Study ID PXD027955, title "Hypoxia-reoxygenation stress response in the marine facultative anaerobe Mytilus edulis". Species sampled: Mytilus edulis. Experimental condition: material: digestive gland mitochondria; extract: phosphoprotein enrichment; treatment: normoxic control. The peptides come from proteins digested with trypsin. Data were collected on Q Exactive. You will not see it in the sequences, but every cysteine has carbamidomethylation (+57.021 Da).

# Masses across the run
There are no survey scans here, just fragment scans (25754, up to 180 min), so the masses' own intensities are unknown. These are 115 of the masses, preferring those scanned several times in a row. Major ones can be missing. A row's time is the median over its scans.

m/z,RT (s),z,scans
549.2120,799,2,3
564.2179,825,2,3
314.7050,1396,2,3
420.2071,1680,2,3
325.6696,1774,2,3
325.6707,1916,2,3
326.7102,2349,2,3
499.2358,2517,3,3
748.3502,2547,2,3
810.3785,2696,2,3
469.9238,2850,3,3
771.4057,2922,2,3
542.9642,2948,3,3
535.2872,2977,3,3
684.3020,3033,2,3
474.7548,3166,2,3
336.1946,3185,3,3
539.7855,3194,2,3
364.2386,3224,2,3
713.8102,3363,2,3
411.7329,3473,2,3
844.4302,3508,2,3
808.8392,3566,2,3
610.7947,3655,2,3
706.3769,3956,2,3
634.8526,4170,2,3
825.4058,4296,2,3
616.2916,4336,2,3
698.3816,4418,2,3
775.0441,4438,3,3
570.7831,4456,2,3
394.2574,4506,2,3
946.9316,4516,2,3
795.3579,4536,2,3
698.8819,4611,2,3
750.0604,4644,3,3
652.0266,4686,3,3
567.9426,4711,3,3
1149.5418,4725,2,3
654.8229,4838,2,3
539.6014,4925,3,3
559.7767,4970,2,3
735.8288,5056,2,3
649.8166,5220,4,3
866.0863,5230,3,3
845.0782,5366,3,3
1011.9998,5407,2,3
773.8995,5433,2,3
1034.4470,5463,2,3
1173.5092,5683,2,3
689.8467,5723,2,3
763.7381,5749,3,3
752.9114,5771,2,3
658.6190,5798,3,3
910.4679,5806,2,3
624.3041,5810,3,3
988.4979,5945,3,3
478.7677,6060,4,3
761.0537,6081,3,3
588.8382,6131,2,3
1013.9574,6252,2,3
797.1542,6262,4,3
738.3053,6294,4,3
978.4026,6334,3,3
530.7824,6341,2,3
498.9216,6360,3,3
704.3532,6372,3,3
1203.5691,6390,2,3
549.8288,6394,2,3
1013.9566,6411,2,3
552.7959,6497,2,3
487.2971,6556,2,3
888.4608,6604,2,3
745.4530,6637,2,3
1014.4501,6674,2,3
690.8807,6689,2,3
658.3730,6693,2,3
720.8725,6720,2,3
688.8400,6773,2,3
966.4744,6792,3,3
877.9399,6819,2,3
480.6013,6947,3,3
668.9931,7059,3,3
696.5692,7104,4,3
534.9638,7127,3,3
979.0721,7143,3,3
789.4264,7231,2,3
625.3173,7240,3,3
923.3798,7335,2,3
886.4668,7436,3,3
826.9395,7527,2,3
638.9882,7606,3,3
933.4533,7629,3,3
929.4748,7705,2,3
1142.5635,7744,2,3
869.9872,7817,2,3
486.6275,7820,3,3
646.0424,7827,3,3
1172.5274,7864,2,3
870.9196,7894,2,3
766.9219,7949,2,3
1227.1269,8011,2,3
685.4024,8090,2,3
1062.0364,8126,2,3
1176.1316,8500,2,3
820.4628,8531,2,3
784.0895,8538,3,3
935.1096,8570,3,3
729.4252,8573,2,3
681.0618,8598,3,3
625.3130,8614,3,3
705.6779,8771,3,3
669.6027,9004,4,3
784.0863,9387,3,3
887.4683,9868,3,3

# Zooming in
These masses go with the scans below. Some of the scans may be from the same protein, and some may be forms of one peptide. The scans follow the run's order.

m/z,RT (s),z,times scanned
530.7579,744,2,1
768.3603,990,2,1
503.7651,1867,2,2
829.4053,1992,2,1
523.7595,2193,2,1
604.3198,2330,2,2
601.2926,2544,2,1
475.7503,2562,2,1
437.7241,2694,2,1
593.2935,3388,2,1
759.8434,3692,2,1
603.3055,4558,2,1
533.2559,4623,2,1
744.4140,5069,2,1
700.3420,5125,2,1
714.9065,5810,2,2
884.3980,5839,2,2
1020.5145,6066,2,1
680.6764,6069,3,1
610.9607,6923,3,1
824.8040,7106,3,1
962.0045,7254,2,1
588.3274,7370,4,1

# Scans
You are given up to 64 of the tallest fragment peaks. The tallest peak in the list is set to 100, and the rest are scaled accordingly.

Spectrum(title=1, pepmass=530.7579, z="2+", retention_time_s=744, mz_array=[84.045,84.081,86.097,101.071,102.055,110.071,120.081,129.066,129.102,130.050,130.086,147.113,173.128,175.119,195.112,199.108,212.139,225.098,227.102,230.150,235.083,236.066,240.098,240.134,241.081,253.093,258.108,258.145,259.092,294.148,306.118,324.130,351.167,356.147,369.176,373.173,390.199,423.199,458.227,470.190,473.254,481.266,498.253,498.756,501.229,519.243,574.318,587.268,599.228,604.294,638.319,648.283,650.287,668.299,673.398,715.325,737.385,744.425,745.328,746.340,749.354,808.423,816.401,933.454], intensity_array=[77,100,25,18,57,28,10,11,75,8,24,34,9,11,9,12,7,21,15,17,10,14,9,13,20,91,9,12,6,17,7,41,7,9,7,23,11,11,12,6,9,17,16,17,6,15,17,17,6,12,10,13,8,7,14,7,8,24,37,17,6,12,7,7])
Annotation: 147.113 (y1 +K), 294.148 (y2 +M(+15.99)), 638.319 (y6), 737.385 (y7 +V), 808.423 (y8 +A), 253.093 (b2 +DH), 324.130 (b3 +A), 423.199 (b4 +V), 668.299 (b7 +TGS), 129.102 (y1-H2O), 130.086 (y1-NH3), 230.150 (y2-CH4SO), 574.318 (y6-CH4SO), 744.425 (y8-CH4SO), 235.083 (b2-H2O), 306.118 (b3-H2O), 650.287 (b7-H2O), 749.354 (b8-H2O), 225.098 (a2), 498.756 (precursor-CH4SO++), 240.134 (int VTG-H2O), 258.145 (int VTG), 84.081 (imm. K-NH3), 110.071 (imm. H)
Peptide call: DHAVTGSVM(+15.99)K
Confidence: confident, 99%
Also possible: none
Source protein: MICU1 (MEDL_21600, A0A8S3RKA6)

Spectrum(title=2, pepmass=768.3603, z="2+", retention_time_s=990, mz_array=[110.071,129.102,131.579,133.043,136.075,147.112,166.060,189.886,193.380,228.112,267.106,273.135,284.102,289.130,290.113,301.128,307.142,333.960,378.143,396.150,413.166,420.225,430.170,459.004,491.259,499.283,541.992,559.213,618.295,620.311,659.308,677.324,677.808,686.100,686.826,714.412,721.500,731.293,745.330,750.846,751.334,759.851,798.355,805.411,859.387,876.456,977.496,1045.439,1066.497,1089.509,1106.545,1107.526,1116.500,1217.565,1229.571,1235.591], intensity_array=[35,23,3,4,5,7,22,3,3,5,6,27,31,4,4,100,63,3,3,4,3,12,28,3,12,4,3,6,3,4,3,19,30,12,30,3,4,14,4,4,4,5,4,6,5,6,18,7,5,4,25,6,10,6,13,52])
Annotation: 147.112 (y1 +K), 307.142 (y2 +C), 420.225 (y3 +I), 491.259 (y4 +A), 620.311 (y5 +E), 677.324 (y6 +G), 805.411 (y7 +K), 876.456 (y8 +A), 977.496 (y9 +T), 1106.545 (y10 +E), 1235.591 (y11 +E), 618.295 (y11++), 686.826 (y12++ +H), 301.128 (b2 +YH), 430.170 (b3 +E), 559.213 (b4 +E), 731.293 (b6 +TA), 859.387 (b7 +K), 1045.439 (b9 +GE), 1116.500 (b10 +A), 1229.571 (b11 +I), 129.102 (y1-H2O), 289.130 (y2-H2O), 290.113 (y2-NH3), 659.308 (y6-H2O), 1089.509 (y10-NH3), 1217.565 (y11-H2O), 677.808 (y12-H2O++), 273.135 (a2), 759.851 (precursor-NH3++), 267.106 (int HE), 396.150 (int HEE), 110.071 (imm. H), 133.043 (imm. C(cam)), 136.075 (imm. Y)
Peptide call: YHEETAKGEAICK
Confidence: confident, 99%
Also possible: none
Source protein: UspA domain-containing protein (MEDL_60916, A0A8S3UYX3)

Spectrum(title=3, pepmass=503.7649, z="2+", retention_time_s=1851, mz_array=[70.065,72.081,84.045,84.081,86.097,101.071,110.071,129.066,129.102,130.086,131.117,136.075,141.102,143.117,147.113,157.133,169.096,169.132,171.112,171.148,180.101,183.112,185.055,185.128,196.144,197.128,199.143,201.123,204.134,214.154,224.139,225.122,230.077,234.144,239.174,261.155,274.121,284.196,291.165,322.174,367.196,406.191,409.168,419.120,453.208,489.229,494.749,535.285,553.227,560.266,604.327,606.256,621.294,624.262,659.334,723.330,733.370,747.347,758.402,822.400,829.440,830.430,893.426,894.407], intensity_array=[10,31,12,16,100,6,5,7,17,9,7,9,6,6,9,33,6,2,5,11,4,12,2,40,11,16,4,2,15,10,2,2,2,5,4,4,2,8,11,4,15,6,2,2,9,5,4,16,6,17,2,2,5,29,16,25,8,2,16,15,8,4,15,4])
Annotation: 147.113 (y1 +K), 234.144 (y2 +S), 291.165 (y3 +G), 406.191 (y4 +D), 553.227 (y5 +M(+15.99)), 624.262 (y6 +A), 723.330 (y7 +V), 822.400 (y8 +V), 185.128 (b2 +IA), 284.196 (b3 +V), 129.102 (y1-H2O), 130.086 (y1-NH3), 489.229 (y5-CH4SO), 560.266 (y6-CH4SO), 606.256 (y6-H2O), 659.334 (y7-CH4SO), 758.402 (y8-CH4SO), 829.440 (y9-CH4SO), 157.133 (a2), 143.117 (int AV-CO), 171.112 (int AV), 171.148 (int VV-CO), 199.143 (int VV), 72.081 (imm. V), 84.081 (imm. K-NH3), 86.097 (imm. L/I)
Peptide call: IAVVAM(+15.99)DGSK
Confidence: confident, 99%
Also possible: none
Source protein: UspA domain-containing protein (MEDL_60916, A0A8S3UYX3)

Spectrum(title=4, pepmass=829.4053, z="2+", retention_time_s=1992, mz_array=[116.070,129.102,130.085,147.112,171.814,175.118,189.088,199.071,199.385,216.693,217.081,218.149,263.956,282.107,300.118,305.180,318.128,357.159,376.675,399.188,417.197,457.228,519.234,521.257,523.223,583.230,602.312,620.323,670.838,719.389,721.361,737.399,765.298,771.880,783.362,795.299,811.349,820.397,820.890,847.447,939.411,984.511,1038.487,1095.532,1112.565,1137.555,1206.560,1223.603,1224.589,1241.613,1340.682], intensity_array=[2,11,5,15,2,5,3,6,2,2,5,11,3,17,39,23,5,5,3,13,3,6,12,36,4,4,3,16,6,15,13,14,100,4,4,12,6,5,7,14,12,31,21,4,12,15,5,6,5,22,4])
Annotation: 147.112 (y1 +K), 218.149 (y2 +A), 305.180 (y3 +S), 521.257 (y5 +SE), 620.323 (y6 +V), 719.389 (y7 +V), 847.447 (y8 +Q), 984.511 (y9 +H), 1112.565 (y10 +Q), 1241.613 (y11 +E), 1340.682 (y12 +V), 670.838 (y12++), 721.361 (y13++ +T), 771.880 (y14++ +T), 217.081 (b2 +DT), 318.128 (b3 +T), 417.197 (b4 +V), 811.349 (b7 +EQH), 939.411 (b8 +Q), 1038.487 (b9 +V), 1137.555 (b10 +V), 1224.589 (b11 +S), 129.102 (y1-H2O), 130.085 (y1-NH3), 602.312 (y6-H2O), 1095.532 (y10-NH3), 1223.603 (y11-H2O), 199.071 (b2-H2O), 300.118 (b3-H2O), 399.188 (b4-H2O), 1206.560 (b11-H2O), 189.088 (a2), 783.362 (a7), 820.397 (precursor-H2O++), 820.890 (precursor-NH3++), 523.223 (int EQHQ)
Peptide call: DTTVEQHQVVSESAK
Confidence: confident, 99%
Also possible: none
Source protein: RP-S2 (MEDL_49016, A0A8S3TYX1)

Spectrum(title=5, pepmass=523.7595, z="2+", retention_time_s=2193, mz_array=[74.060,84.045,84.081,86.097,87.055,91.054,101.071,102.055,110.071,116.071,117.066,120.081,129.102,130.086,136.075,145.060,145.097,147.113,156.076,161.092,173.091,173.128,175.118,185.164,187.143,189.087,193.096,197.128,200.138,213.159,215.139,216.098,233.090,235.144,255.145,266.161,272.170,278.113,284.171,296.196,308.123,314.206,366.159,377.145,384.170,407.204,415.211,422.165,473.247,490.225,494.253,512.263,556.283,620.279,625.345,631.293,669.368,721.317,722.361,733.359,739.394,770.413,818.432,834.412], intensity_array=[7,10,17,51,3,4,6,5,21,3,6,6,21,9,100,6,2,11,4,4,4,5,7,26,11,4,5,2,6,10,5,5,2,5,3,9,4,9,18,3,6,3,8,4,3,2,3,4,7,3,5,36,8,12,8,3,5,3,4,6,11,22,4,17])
Annotation: 147.113 (y1 +K), 284.171 (y2 +H), 415.211 (y3 +M), 512.263 (y4 +P), 625.345 (y5 +L), 739.394 (y6 +N), 145.060 (b2 +SG), 308.123 (b3 +Y), 422.165 (b4 +N), 129.102 (y1-H2O), 130.086 (y1-NH3), 266.161 (y2-H2O), 494.253 (y4-H2O), 722.361 (y6-NH3), 117.066 (a2), 278.113 (int YN), 366.159 (int PMH), 84.081 (imm. K-NH3), 86.097 (imm. L/I), 87.055 (imm. N), 110.071 (imm. H), 136.075 (imm. Y)
Peptide call: SGYNLPMHK
Confidence: confident, 99%
Also possible: none
Source protein: RP-L4e (MEDL_41054, A0A8S3T394)

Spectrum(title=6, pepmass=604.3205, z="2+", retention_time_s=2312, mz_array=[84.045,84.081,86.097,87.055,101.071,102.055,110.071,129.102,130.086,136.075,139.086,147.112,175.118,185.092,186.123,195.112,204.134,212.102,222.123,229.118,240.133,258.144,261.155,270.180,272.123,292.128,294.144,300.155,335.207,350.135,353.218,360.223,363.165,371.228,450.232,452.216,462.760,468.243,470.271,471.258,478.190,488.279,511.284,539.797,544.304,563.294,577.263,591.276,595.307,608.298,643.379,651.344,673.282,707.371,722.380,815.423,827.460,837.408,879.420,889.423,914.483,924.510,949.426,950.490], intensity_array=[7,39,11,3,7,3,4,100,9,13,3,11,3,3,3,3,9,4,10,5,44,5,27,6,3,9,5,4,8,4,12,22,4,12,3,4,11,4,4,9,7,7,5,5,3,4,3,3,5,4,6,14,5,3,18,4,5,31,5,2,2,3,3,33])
Annotation: 147.112 (y1 +K), 204.134 (y2 +G), 261.155 (y3 +G), 360.223 (y4 +V), 488.279 (y5 +Q), 651.344 (y6 +Y), 722.380 (y7 +A), 837.408 (y8 +D), 950.490 (y9 +L), 539.797 (y10++ +K), 258.144 (b2 +EK), 371.228 (b3 +L), 129.102 (y1-H2O), 130.086 (y1-NH3), 186.123 (y2-H2O), 471.258 (y5-NH3), 240.133 (b2-H2O), 353.218 (b3-H2O), 468.243 (b4-H2O), 102.055 (a1), 595.307 (precursor-H2O++), 229.118 (int LD), 292.128 (int YQ), 300.155 (int LDA), 350.135 (int DAY), 363.165 (int AYQ), 478.190 (int DAYQ), 84.045 (imm. E-H2O), 84.081 (imm. K-NH3), 86.097 (imm. L/I), 101.071 (imm. Q), 136.075 (imm. Y)
Peptide call: EKLDAYQVGGK
Confidence: confident, 99%
Also possible: none
Source protein: UspA domain-containing protein (MEDL_60916, A0A8S3UYX3)

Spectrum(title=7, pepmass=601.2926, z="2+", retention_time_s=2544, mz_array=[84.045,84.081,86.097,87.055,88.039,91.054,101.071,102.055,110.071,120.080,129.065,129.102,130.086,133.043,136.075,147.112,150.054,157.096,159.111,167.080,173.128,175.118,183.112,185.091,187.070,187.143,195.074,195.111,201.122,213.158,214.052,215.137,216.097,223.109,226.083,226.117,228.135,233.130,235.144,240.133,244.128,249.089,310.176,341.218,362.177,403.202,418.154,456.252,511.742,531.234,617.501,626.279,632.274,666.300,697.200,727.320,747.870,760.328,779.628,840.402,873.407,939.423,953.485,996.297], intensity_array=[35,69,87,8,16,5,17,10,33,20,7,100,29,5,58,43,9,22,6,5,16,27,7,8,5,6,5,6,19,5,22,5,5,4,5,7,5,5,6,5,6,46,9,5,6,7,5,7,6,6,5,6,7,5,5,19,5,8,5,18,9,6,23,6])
Annotation: 147.112 (y1 +K), 310.176 (y2 +Y), 626.279 (y5 +NSD), 727.320 (y6 +T), 840.402 (y7 +I), 953.485 (y8 +I), 249.089 (b2 +TM(+15.99)), 362.177 (b3 +I), 129.102 (y1-H2O), 130.086 (y1-NH3), 185.091 (b2-CH4SO), 418.154 (int TNSD), 84.081 (imm. K-NH3), 86.097 (imm. L/I), 87.055 (imm. N), 88.039 (imm. D), 136.075 (imm. Y)
Peptide call: TM(+15.99)IITNSDYK
Confidence: confident, 99%
Also possible: none
Source protein: E3.1.3.5 (MEDL_55732, A0A8S3UCL2)

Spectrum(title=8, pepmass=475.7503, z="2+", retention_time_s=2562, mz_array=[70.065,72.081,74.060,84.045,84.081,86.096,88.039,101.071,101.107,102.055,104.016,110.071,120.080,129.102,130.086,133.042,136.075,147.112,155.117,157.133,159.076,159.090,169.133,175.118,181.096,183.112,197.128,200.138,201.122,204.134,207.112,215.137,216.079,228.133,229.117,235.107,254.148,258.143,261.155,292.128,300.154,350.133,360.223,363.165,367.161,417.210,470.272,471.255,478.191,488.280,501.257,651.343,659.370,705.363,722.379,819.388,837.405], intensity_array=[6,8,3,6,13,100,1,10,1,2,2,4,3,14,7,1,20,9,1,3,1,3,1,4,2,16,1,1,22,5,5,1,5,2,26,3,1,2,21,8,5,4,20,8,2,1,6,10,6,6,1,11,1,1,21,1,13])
Relative to scan 6, this peptide measures about 257.14 Da lighter. Shared peaks include that scan's y1, y2, y3, y4, y5, y6, y7 and y8.
Annotation: 147.112 (y1 +K), 204.134 (y2 +G), 261.155 (y3 +G), 360.223 (y4 +V), 488.280 (y5 +Q), 651.343 (y6 +Y), 722.379 (y7 +A), 837.405 (y8 +D), 229.117 (b2 +LD), 300.154 (b3 +A), 129.102 (y1-H2O), 130.086 (y1-NH3), 471.255 (y5-NH3), 819.388 (y8-H2O), 201.122 (a2), 200.138 (int QV-CO), 207.112 (int AY-CO), 228.133 (int QV), 235.107 (int AY), 292.128 (int YQ), 350.133 (int DAY), 363.165 (int AYQ), 478.191 (int DAYQ), 72.081 (imm. V), 84.045 (imm. Q-NH3), 84.081 (imm. K-NH3), 86.096 (imm. L/I), 88.039 (imm. D), 101.071 (imm. Q), 101.107 (imm. K), 136.075 (imm. Y)
Peptide call: LDAYQVGGK
Confidence: confident, 99%
Also possible: none
Source protein: UspA domain-containing protein (MEDL_60916, A0A8S3UYX3)

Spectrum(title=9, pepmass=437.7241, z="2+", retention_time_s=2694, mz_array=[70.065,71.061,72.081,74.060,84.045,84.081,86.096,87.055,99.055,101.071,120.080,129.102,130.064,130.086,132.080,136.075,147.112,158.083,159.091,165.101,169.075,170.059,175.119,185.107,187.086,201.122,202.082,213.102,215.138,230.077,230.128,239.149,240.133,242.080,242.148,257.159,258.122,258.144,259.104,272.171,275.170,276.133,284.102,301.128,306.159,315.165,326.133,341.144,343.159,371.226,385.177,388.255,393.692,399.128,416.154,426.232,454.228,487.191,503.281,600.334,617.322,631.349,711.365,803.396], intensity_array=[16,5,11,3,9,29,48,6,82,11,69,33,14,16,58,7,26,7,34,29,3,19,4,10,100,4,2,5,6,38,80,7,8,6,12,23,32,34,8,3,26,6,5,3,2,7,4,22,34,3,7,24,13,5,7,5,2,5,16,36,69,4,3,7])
Annotation: 147.112 (y1 +K), 275.170 (y2 +Q), 388.255 (y3 +I), 503.281 (y4 +D), 617.322 (y5 +N), 803.396 (y6 +W), 258.122 (b2 +AW), 487.191 (b4 +ND), 129.102 (y1-H2O), 130.086 (y1-NH3), 257.159 (y2-H2O), 258.144 (y2-NH3), 371.226 (y3-NH3), 393.692 (y6-NH3++), 230.128 (a2), 343.159 (int NDI), 416.154 (int WND), 84.045 (imm. Q-NH3), 84.081 (imm. K-NH3), 86.096 (imm. L/I), 87.055 (imm. N), 101.071 (imm. Q), 159.091 (imm. W)
Peptide call: AWNDIQK
Confidence: confident, 99%
Also possible: none
Source protein: RP-L4e (MEDL_41054, A0A8S3T394)

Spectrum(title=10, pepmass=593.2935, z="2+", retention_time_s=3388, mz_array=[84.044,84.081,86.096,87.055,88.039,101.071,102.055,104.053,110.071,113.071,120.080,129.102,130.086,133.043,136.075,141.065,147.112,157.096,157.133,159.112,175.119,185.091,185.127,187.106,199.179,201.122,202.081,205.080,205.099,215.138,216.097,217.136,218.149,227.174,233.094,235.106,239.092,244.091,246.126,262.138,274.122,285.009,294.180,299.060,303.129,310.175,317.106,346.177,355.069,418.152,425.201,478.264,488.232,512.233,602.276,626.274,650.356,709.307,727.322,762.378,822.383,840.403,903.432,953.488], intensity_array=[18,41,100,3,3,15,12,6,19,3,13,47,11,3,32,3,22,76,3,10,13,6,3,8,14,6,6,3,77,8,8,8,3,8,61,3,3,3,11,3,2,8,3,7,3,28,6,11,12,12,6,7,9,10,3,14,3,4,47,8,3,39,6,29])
Against scan 7, the neutral mass is about 16.00 Da lighter. Shared peaks include scan 7's y1, y2, y5, y6, y7 and y8. Shifted by that mass: scan 7's b2 to 233.094, b3 to 346.177.
Annotation: 147.112 (y1 +K), 310.175 (y2 +Y), 425.201 (y3 +D), 512.233 (y4 +S), 626.274 (y5 +N), 727.322 (y6 +T), 840.403 (y7 +I), 953.488 (y8 +I), 233.094 (b2 +TM), 346.177 (b3 +I), 129.102 (y1-H2O), 130.086 (y1-NH3), 709.307 (y6-H2O), 205.099 (a2), 199.179 (int II-CO), 202.081 (int NS), 215.138 (int IT), 216.097 (int TN), 227.174 (int II), 303.129 (int TNS), 317.106 (int NSD), 418.152 (int TNSD), 84.081 (imm. K-NH3), 86.096 (imm. L/I), 87.055 (imm. N), 88.039 (imm. D), 104.053 (imm. M), 136.075 (imm. Y)
Peptide call: TMIITNSDYK
Confidence: confident, 99%
Also possible: none
Source protein: E3.1.3.5 (MEDL_55732, A0A8S3UCL2)

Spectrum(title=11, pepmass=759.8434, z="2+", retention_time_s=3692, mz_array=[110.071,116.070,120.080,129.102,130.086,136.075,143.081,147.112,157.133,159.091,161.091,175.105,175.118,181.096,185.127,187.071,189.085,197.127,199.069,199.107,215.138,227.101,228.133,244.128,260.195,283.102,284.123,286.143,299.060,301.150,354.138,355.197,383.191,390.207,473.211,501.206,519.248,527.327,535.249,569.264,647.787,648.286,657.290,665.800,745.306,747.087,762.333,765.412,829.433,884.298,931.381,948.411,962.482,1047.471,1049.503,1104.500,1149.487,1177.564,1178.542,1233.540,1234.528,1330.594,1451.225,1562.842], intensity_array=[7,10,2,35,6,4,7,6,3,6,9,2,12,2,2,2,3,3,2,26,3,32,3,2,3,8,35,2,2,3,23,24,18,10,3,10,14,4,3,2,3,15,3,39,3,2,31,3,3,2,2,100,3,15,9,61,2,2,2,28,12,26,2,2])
Annotation: 175.118 (y1 +R), 390.207 (y3 +SQ), 519.248 (y4 +E), 648.286 (y5 +E), 762.333 (y6 +N), 948.411 (y7 +W), 1047.471 (y8 +V), 1104.500 (y9 +G), 1233.540 (y10 +E), 1330.594 (y11 +P), 665.800 (y11++), 189.085 (b2 +ST), 745.306 (y6-NH3), 931.381 (y7-NH3), 657.290 (y11-NH3++), 161.091 (a2), 181.096 (int TP-H2O), 187.071 (int EG), 199.107 (int TP), 227.101 (int PE), 284.123 (int PEG), 383.191 (int PEGV), 569.264 (int PEGVW), 159.091 (imm. W)
Peptide call: STPEGVWNEESQR
Confidence: confident, 99%
Also possible: none
Source protein: FCHO (MEDL_32047, A0A8S3SC50)

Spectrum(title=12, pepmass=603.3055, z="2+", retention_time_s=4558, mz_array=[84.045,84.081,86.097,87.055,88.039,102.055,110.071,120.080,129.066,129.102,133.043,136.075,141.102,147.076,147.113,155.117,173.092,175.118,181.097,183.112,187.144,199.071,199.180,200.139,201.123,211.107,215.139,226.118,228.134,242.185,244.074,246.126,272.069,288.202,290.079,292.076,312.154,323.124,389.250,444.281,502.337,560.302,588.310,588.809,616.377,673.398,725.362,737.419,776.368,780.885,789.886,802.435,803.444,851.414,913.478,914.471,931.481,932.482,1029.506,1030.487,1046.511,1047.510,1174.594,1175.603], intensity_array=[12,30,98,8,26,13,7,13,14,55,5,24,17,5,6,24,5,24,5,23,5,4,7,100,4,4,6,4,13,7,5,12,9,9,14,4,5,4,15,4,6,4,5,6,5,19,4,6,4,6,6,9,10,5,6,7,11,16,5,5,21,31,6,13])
Annotation: none
Peptide call: no peptide assigned
Part of the spectrum fits: NIECLKDEEGNLTIR, charge 3, m/z 601.97; its peaks: 175.118 (y1), 228.134 (b2), 288.202 (y2), 389.250 (y3), 502.337 (y4), 616.377 (y5), 673.398 (y6), 931.481 (y8), 1046.511 (y9)

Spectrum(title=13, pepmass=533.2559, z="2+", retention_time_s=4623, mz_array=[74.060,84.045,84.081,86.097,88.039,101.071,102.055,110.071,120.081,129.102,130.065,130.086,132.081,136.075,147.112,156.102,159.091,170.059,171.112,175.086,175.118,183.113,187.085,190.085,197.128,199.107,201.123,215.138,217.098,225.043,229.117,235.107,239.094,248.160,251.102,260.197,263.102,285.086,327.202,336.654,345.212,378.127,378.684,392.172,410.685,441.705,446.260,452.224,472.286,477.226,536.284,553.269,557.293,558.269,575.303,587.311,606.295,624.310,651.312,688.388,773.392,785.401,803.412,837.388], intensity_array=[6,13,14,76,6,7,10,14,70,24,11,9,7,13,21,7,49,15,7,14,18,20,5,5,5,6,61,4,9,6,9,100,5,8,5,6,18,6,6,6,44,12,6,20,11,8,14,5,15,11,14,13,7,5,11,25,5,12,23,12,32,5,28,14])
Annotation: 147.112 (y1 +K), 248.160 (y2 +T), 345.212 (y3 +P), 446.260 (y4 +T), 575.303 (y5 +E), 688.388 (y6 +I), 803.412 (y7 +D), 263.102 (b2 +DF), 378.127 (b3 +D), 129.102 (y1-H2O), 130.086 (y1-NH3), 327.202 (y3-H2O), 557.293 (y5-H2O), 785.401 (y7-H2O), 88.039 (a1), 235.107 (a2), 171.112 (int TP-CO), 199.107 (int TP), 201.123 (int DI-CO), 229.117 (int DI), 74.060 (imm. T), 84.045 (imm. E-H2O), 84.081 (imm. K-NH3), 86.097 (imm. L/I), 102.055 (imm. E), 120.081 (imm. F)
Peptide call: DFDIETPTK
Confidence: confident, 99%
Also possible: none
Source protein: E3.1.3.5 (MEDL_55732, A0A8S3UCL2)

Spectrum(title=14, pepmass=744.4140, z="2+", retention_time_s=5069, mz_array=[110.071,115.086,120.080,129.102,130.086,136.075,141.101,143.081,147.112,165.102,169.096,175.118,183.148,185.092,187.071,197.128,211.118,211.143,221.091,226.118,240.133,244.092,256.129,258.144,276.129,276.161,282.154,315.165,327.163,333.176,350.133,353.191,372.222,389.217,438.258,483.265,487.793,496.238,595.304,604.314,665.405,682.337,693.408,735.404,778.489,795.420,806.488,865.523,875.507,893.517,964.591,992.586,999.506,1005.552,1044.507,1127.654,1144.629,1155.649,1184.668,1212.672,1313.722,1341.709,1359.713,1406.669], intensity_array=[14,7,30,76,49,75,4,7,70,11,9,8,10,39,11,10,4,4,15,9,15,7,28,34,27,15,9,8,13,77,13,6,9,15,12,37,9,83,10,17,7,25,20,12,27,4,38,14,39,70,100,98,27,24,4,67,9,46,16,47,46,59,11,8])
Annotation: 147.112 (y1 +K), 333.176 (y3 +GE), 496.238 (y4 +Y), 595.304 (y5 +V), 682.337 (y6 +S), 795.420 (y7 +I), 1005.552 (y9 +PL), 185.092 (b2 +(+42.01)-AA), 256.129 (b3 +A), 327.163 (b4 +A), 483.265 (b5 +R), 693.408 (b7 +PL), 806.488 (b8 +I), 893.517 (b9 +S), 992.586 (b10 +V), 1155.649 (b11 +Y), 1212.672 (b12 +G), 1341.709 (b13 +E), 129.102 (y1-H2O), 130.086 (y1-NH3), 258.144 (y2-H2O), 315.165 (y3-H2O), 1144.629 (y10-NH3), 875.507 (b9-H2O), 438.258 (b9-H2O++), 487.793 (b10-H2O++), 665.405 (a7), 778.489 (a8), 865.523 (a9), 964.591 (a10), 1127.654 (a11), 1184.668 (a12), 1313.722 (a13), 735.404 (precursor-H2O++), 115.086 (int AA-CO), 143.081 (int AA), 183.148 (int PL-CO), 187.071 (int GE), 211.143 (int PL), 221.091 (int YG), 350.133 (int YGE), 136.075 (imm. Y)
Peptide call: (+42.01)-AAAARPLISVYGEK
Confidence: confident, 99%
Also possible: none
Source protein: a variant or close relative of RP-L4e (MEDL_41054, A0A8S3T394)

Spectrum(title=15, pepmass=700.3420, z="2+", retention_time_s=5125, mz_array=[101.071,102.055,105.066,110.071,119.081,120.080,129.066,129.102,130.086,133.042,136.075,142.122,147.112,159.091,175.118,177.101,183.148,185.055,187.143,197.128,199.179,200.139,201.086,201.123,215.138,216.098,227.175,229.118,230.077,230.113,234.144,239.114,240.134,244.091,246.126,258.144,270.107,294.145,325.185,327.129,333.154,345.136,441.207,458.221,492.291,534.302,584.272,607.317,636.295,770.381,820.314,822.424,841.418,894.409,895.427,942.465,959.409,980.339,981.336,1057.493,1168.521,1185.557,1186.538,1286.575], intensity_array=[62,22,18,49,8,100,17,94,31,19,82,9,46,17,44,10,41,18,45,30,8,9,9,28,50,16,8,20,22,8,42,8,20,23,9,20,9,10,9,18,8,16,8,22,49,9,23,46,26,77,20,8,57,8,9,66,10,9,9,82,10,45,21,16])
Annotation: 175.118 (y1 +R), 492.291 (y4 +VFA), 607.317 (y5 +D), 770.381 (y6 +Y), 841.418 (y7 +A), 942.465 (y8 +T), 1057.493 (y9 +D), 1185.557 (y10 +Q), 215.138 (b2 +IT), 458.221 (b4 +QD), 1168.521 (y10-NH3), 584.272 (y10-H2O++), 197.128 (b2-H2O), 325.185 (b3-H2O), 187.143 (a2), 216.098 (int QD-CO), 230.113 (int TQ), 244.091 (int QD), 327.129 (int TQD-H2O), 345.136 (int TQD), 101.071 (imm. Q), 120.080 (imm. F), 136.075 (imm. Y)
Peptide call: ITQDTAYDVFAR
Confidence: confident, 99%
Also possible: none
Source protein: BAK (MEDL_66489, A0A8S3VCB8)

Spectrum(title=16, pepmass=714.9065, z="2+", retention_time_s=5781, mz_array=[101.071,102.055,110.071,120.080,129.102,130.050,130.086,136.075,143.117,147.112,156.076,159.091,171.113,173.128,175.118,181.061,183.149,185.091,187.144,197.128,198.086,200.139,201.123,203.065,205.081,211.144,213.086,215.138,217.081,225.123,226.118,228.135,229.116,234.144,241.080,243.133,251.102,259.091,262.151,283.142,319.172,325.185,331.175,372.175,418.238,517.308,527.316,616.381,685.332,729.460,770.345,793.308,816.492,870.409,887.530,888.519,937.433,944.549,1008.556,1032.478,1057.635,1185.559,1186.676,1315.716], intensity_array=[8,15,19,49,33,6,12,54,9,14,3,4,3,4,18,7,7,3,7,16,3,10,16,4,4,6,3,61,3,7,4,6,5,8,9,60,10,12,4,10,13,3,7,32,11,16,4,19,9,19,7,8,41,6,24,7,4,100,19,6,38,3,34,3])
Annotation: 175.118 (y1 +R), 262.151 (y2 +S), 319.172 (y3 +G), 418.238 (y4 +V), 517.308 (y5 +V), 616.381 (y6 +V), 729.460 (y7 +L), 816.492 (y8 +S), 887.530 (y9 +A), 944.549 (y10 +G), 1057.635 (y11 +L), 1186.676 (y12 +E), 1315.716 (y13 +E), 243.133 (b2 +IE), 372.175 (b3 +E), 225.123 (b2-H2O), 215.138 (a2), 143.117 (int LG-CO), 171.113 (int LG), 173.128 (int SL-CO), 201.123 (int SL), 241.080 (int EE-H2O), 259.091 (int EE), 102.055 (imm. E)
Peptide call: IEELGASLVVVGSR
Confidence: confident, 99%
Also possible: none
Source protein: UspA domain-containing protein (MEDL_60916, A0A8S3UYX3)

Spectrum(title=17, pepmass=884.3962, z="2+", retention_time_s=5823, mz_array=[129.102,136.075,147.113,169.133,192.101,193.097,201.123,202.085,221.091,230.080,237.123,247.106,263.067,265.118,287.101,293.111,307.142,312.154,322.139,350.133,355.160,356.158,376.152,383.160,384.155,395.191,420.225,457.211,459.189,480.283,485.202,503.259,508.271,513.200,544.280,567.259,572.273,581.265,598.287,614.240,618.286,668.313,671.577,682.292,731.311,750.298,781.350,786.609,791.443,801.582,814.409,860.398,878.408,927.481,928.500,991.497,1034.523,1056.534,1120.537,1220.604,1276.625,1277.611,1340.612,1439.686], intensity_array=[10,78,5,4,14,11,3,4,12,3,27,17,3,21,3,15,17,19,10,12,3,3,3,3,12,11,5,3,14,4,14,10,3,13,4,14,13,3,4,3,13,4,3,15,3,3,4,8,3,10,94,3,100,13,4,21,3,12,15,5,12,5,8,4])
Annotation: 147.113 (y1 +K), 307.142 (y2 +C), 420.225 (y3 +L), 567.259 (y4 +M(+15.99)), 682.292 (y5 +D), 781.350 (y6 +V), 878.408 (y7 +P), 991.497 (y8 +I), 1120.537 (y9 +E), 1340.612 (y11 +GY), 265.118 (b2 +YT), 485.202 (b4 +YG), 129.102 (y1-H2O), 503.259 (y4-CH4SO), 618.286 (y5-CH4SO), 814.409 (y7-CH4SO), 860.398 (y7-H2O), 1056.534 (y9-CH4SO), 1276.625 (y11-CH4SO), 1439.686 (y12-CH4SO), 247.106 (b2-H2O), 237.123 (a2), 193.097 (int YG-CO), 221.091 (int YG), 263.067 (int DM(+15.99)), 293.111 (int YE), 312.154 (int PVD), 322.139 (int TYG), 350.133 (int GYE), 376.152 (int DM(+15.99)L), 384.155 (int YGY), 459.189 (int PVDM(+15.99)), 513.200 (int YGYE), 572.273 (int PVDM(+15.99)L), 136.075 (imm. Y)
Peptide call: YTYGYEIPVDM(+15.99)LCK
Confidence: probable, 90%
Also possible: none
Source protein: Proteasome subunit alpha type (MEDL_52986, A0A8S3UDH9)

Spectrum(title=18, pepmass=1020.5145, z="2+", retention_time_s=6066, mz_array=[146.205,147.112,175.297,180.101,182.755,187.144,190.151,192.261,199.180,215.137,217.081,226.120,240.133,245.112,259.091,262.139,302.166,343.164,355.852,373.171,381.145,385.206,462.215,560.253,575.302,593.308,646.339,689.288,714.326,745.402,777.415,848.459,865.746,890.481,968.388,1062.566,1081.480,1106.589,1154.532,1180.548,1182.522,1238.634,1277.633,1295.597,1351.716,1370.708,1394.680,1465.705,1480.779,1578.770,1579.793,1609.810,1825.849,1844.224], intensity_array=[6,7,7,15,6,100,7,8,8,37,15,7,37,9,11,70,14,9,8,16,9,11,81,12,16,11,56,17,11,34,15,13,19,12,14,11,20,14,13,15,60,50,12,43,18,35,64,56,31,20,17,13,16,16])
Annotation: 262.139 (y2 +KD), 462.215 (y4 +AE), 575.302 (y5 +I), 646.339 (y6 +A), 745.402 (y7 +V), 1238.634 (y11), 1351.716 (y12 +I), 1480.779 (y13 +E), 1609.810 (y14 +E), 1825.849 (y16 +SE), 215.137 (b2 +TL), 302.166 (b3 +S), 560.253 (b5 +EE), 689.288 (b6 +E), 1182.522 (b10), 1295.597 (b11 +L), 1394.680 (b12 +V), 1465.705 (b13 +A), 1578.770 (b14 +I), 245.112 (y2-NH3), 373.171 (y3-H2O), 1106.589 (y10-NH3), 187.144 (a2), 1154.532 (a10), 217.081 (int SE), 259.091 (int EE), 385.206 (int AIAE)
Peptide call: TLSEEEIDQHLVAIAEKD
Confidence: confident, 99%
Also possible: none
Source protein: Proteasome subunit alpha type (MEDL_52986, A0A8S3UDH9)

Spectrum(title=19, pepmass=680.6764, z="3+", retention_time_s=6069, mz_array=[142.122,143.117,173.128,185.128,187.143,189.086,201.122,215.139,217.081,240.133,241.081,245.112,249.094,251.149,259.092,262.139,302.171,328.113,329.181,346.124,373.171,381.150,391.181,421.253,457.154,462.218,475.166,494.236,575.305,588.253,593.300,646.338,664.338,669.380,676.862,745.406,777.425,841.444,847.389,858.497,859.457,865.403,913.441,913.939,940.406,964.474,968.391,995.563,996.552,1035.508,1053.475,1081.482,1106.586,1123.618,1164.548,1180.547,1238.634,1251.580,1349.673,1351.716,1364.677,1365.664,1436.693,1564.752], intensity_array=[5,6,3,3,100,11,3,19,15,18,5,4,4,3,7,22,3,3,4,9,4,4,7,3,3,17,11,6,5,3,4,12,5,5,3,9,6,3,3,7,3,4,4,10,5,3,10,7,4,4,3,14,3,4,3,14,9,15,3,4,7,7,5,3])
The same neutral mass as scan 18, at another charge and at about the same time. Recurring here: scan 18's b3, y2, y4, y5, y6, y7, y11 and y12.
Annotation: 262.139 (y2 +KD), 391.181 (y3 +E), 462.218 (y4 +A), 575.305 (y5 +I), 646.338 (y6 +A), 745.406 (y7 +V), 858.497 (y8 +L), 1238.634 (y11 +DQH), 1351.716 (y12 +I), 913.441 (y16++), 215.139 (b2 +TL), 302.171 (b3 +S), 245.112 (y2-NH3), 373.171 (y3-H2O), 1106.586 (y10-NH3), 187.143 (a2), 173.128 (int LS-CO), 185.128 (int AI), 189.086 (int SE-CO), 201.122 (int LS), 217.081 (int SE), 241.081 (int EE-H2O), 251.149 (int HL), 259.092 (int EE), 328.113 (int SEE-H2O), 329.181 (int AEK), 346.124 (int SEE), 381.150 (int DQH), 421.253 (int HLVA), 475.166 (int SEEE), 494.236 (int IDQH)
Peptide call: TLSEEEIDQHLVAIAEKD
Confidence: confident, 99%
Also possible: none
Source protein: Proteasome subunit alpha type (MEDL_52986, A0A8S3UDH9)

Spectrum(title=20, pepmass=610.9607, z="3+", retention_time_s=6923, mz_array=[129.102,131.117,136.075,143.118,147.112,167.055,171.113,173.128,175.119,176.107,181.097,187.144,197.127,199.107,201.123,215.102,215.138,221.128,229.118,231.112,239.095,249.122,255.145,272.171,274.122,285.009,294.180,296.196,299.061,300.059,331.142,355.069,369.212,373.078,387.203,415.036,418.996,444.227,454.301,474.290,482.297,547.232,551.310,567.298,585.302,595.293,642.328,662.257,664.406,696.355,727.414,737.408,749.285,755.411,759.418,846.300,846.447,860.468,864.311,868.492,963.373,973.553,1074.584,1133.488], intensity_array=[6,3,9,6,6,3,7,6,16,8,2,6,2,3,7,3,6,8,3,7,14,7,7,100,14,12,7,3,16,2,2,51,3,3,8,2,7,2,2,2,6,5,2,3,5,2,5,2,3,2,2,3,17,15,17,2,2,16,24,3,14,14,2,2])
Annotation: 175.119 (y1 +R), 272.171 (y2 +P), 547.232 (y4 +CD), 662.257 (y5 +D), 749.285 (y6 +S), 864.311 (y7 +D), 963.373 (y8 +V), 1133.488 (y10 +GI), 274.122 (b2 +LC), 387.203 (b3 +I), 585.302 (b5 +PT), 755.411 (b7 +IG), 868.492 (b8 +I), 255.145 (y2-NH3), 846.300 (y7-H2O), 567.298 (b5-H2O), 737.408 (b7-H2O), 727.414 (a7), 143.118 (int IG-CO), 171.113 (int IG), 181.097 (int PT-H2O), 187.144 (int TI-CO), 197.127 (int TI-H2O), 199.107 (int PT), 215.102 (int VD), 215.138 (int TI), 369.212 (int PTIG), 482.297 (int PTIGI)
Peptide call: LCIPTIGIVDSDCDPR
Confidence: confident, 99%
Also possible: none
Source protein: RP-S2 (MEDL_49016, A0A8S3TYX1)

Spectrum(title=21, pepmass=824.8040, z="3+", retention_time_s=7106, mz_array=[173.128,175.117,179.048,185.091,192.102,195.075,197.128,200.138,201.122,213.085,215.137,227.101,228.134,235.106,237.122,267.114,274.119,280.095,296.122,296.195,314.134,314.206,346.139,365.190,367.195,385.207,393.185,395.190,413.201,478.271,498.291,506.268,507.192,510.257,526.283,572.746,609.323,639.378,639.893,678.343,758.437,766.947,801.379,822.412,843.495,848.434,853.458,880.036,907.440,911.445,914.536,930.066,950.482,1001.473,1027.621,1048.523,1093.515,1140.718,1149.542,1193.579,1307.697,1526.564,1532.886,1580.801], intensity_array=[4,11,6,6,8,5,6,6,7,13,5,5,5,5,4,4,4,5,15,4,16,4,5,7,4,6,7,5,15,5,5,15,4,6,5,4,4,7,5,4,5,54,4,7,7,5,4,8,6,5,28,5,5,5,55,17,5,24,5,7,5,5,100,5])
Annotation: 175.117 (y1 +R), 843.495 (y7), 914.536 (y8 +A), 1027.621 (y9 +L), 1140.718 (y10 +I), 639.378 (y11++ +H), 1532.886 (y14 +PGT), 766.947 (y14++), 880.036 (y16++ +LL), 758.437 (y14-NH3++), 173.128 (int TV-CO), 185.091 (int PD-CO), 197.128 (int IT-H2O), 200.138 (int NI-CO), 201.122 (int TV), 213.085 (int PD), 215.137 (int IT), 228.134 (int NI), 296.122 (int PDT-H2O), 296.195 (int TVL-H2O), 314.134 (int PDT), 314.206 (int TVL), 393.185 (int PGTH), 413.201 (int PDTV), 506.268 (int PGTHI), 526.283 (int PDTVL)
Peptide call: VSNPDTVLLPGTHILANNITLLR as its M+1 isotope
Confidence: probable, 85%
Also possible: none
Source protein: Tyrosine--tRNA ligase (MEDL_60490, A0A8S3URK9)

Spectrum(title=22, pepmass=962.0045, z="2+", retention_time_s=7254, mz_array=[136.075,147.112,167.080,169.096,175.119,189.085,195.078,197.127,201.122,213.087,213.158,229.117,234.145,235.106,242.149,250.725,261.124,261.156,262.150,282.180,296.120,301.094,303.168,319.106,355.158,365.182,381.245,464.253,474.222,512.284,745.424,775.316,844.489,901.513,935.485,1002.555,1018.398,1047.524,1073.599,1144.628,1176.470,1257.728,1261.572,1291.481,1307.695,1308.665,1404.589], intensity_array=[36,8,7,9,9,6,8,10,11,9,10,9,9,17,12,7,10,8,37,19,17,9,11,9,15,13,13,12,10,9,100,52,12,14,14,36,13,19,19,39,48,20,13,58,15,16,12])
Annotation: 147.112 (y1 +K), 234.145 (y2 +S), 365.182 (y3 +M), 464.253 (y4 +V), 745.424 (y7 +PAL), 844.489 (y8 +V), 901.513 (y9 +G), 1002.555 (y10 +T), 1073.599 (y11 +A), 1144.628 (y12 +A), 1257.728 (y13 +I), 235.106 (b2 +YA), 282.180 (int PAL), 301.094 (int CSA-H2O), 319.106 (int CSA), 381.245 (int VPAL), 512.284 (int PALVM), 136.075 (imm. Y)
Peptide call: YAICSAIAATGVPALVMSK
Confidence: confident, 99%
Also possible: none
Source protein: RP-L4e (MEDL_41054, A0A8S3T394)

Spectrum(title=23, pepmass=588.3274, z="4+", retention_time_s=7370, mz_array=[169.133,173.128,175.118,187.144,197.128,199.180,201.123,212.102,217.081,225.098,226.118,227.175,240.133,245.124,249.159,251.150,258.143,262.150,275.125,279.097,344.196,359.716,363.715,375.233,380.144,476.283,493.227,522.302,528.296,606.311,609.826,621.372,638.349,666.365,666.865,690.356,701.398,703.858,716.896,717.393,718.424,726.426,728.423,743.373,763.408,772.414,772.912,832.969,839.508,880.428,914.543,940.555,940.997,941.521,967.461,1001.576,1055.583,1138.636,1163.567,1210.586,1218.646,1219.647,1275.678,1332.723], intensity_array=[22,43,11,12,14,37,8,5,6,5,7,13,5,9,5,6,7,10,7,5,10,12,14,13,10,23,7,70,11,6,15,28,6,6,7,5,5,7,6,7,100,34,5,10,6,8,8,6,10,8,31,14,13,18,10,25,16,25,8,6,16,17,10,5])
Annotation: 175.118 (y1 +R), 262.150 (y2 +S), 375.233 (y3 +I), 522.302 (y4 +F), 621.372 (y5 +V), 718.424 (y6 +P), 359.716 (y6++), 914.543 (y8 +PV), 1001.576 (y9 +S), 1138.636 (y10 +H), 638.349 (y11++ +H), 832.969 (y14++ +YIL), 940.997 (y16++ +SE), 227.175 (b2 +IL), 245.124 (y2-NH3), 701.398 (y6-NH3), 666.365 (b12-H2O++), 199.180 (a2), 169.133 (int PV-CO), 173.128 (int IS-CO), 197.128 (int PV), 201.123 (int IS), 217.081 (int SE), 225.098 (int HS), 240.133 (int LGS-H2O), 251.150 (int LH), 258.143 (int LGS), 275.125 (int HH), 344.196 (int PVF), 380.144 (int SEY), 493.227 (int SEYI), 666.865 (b12-H2O++ isotope)
Peptide call: ILGSVSEYILHHSPVPVFISR
Confidence: confident, 99%
Also possible: none
Source protein: UspA domain-containing protein (MEDL_60916, A0A8S3UYX3)

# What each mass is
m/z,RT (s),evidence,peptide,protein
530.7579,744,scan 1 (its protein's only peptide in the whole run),DHAVTGSVM(+15.99)K,MICU1 (A0A8S3RKA6) (rests on one peptide)
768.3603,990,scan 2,YHEETAKGEAICK,UspA domain-containing protein (A0A8S3UYX3)
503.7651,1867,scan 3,IAVVAM(+15.99)DGSK,UspA domain-containing protein (A0A8S3UYX3)
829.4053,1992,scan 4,DTTVEQHQVVSESAK,RP-S2 (A0A8S3TYX1)
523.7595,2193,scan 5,SGYNLPMHK,RP-L4e (A0A8S3T394)
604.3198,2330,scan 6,EKLDAYQVGGK,UspA domain-containing protein (A0A8S3UYX3)
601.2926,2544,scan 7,TM(+15.99)IITNSDYK,E3.1.3.5 (A0A8S3UCL2)
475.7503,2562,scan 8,LDAYQVGGK,UspA domain-containing protein (A0A8S3UYX3)
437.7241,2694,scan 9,AWNDIQK,RP-L4e (A0A8S3T394)
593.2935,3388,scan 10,TMIITNSDYK,E3.1.3.5 (A0A8S3UCL2)
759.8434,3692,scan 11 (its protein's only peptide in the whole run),STPEGVWNEESQR,FCHO (A0A8S3SC50) (rests on one peptide)
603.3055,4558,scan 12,not assigned,-
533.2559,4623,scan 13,DFDIETPTK,E3.1.3.5 (A0A8S3UCL2)
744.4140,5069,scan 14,(+42.01)-AAAARPLISVYGEK,a variant or close relative of RP-L4e (A0A8S3T394)
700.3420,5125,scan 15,ITQDTAYDVFAR,BAK (A0A8S3VCB8)
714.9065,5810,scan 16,IEELGASLVVVGSR,UspA domain-containing protein (A0A8S3UYX3)
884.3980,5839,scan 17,YTYGYEIPVDM(+15.99)LCK,Proteasome subunit alpha type (A0A8S3UDH9)
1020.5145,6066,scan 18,TLSEEEIDQHLVAIAEKD,Proteasome subunit alpha type (A0A8S3UDH9)
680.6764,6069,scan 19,TLSEEEIDQHLVAIAEKD,Proteasome subunit alpha type (A0A8S3UDH9)
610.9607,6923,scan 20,LCIPTIGIVDSDCDPR,RP-S2 (A0A8S3TYX1)
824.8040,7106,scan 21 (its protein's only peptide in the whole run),VSNPDTVLLPGTHILANNITLLR as its M+1 isotope,Tyrosine--tRNA ligase (A0A8S3URK9) (rests on one peptide)
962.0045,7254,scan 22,YAICSAIAATGVPALVMSK,RP-L4e (A0A8S3T394)
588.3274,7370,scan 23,ILGSVSEYILHHSPVPVFISR,UspA domain-containing protein (A0A8S3UYX3)

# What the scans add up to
- Scans 2, 3, 6, 8, 16 and 23: 6 peptides of UspA domain-containing protein (MEDL_60916, A0A8S3UYX3). These scans cover residues 11-20, 70-82, 86-96, 113-126 and 135-155 of its 156 residues.
- Scans 4 and 20: 2 peptides of RP-S2 (MEDL_49016, A0A8S3TYX1). These scans cover residues 212-242 of its 251 residues.
- Scans 5, 9, 14 and 22: 4 peptides of RP-L4e (MEDL_41054, A0A8S3T394) or of its close relatives.
- Scans 7, 10 and 13: 2 peptides of E3.1.3.5 (MEDL_55732, A0A8S3UCL2). These scans cover residues 252-261 and 512-520 of its 561 residues.
- Scans 17, 18 and 19: 2 peptides of Proteasome subunit alpha type (MEDL_52986, A0A8S3UDH9). These scans cover residues 103-116 and 229-246 of its 246 residues.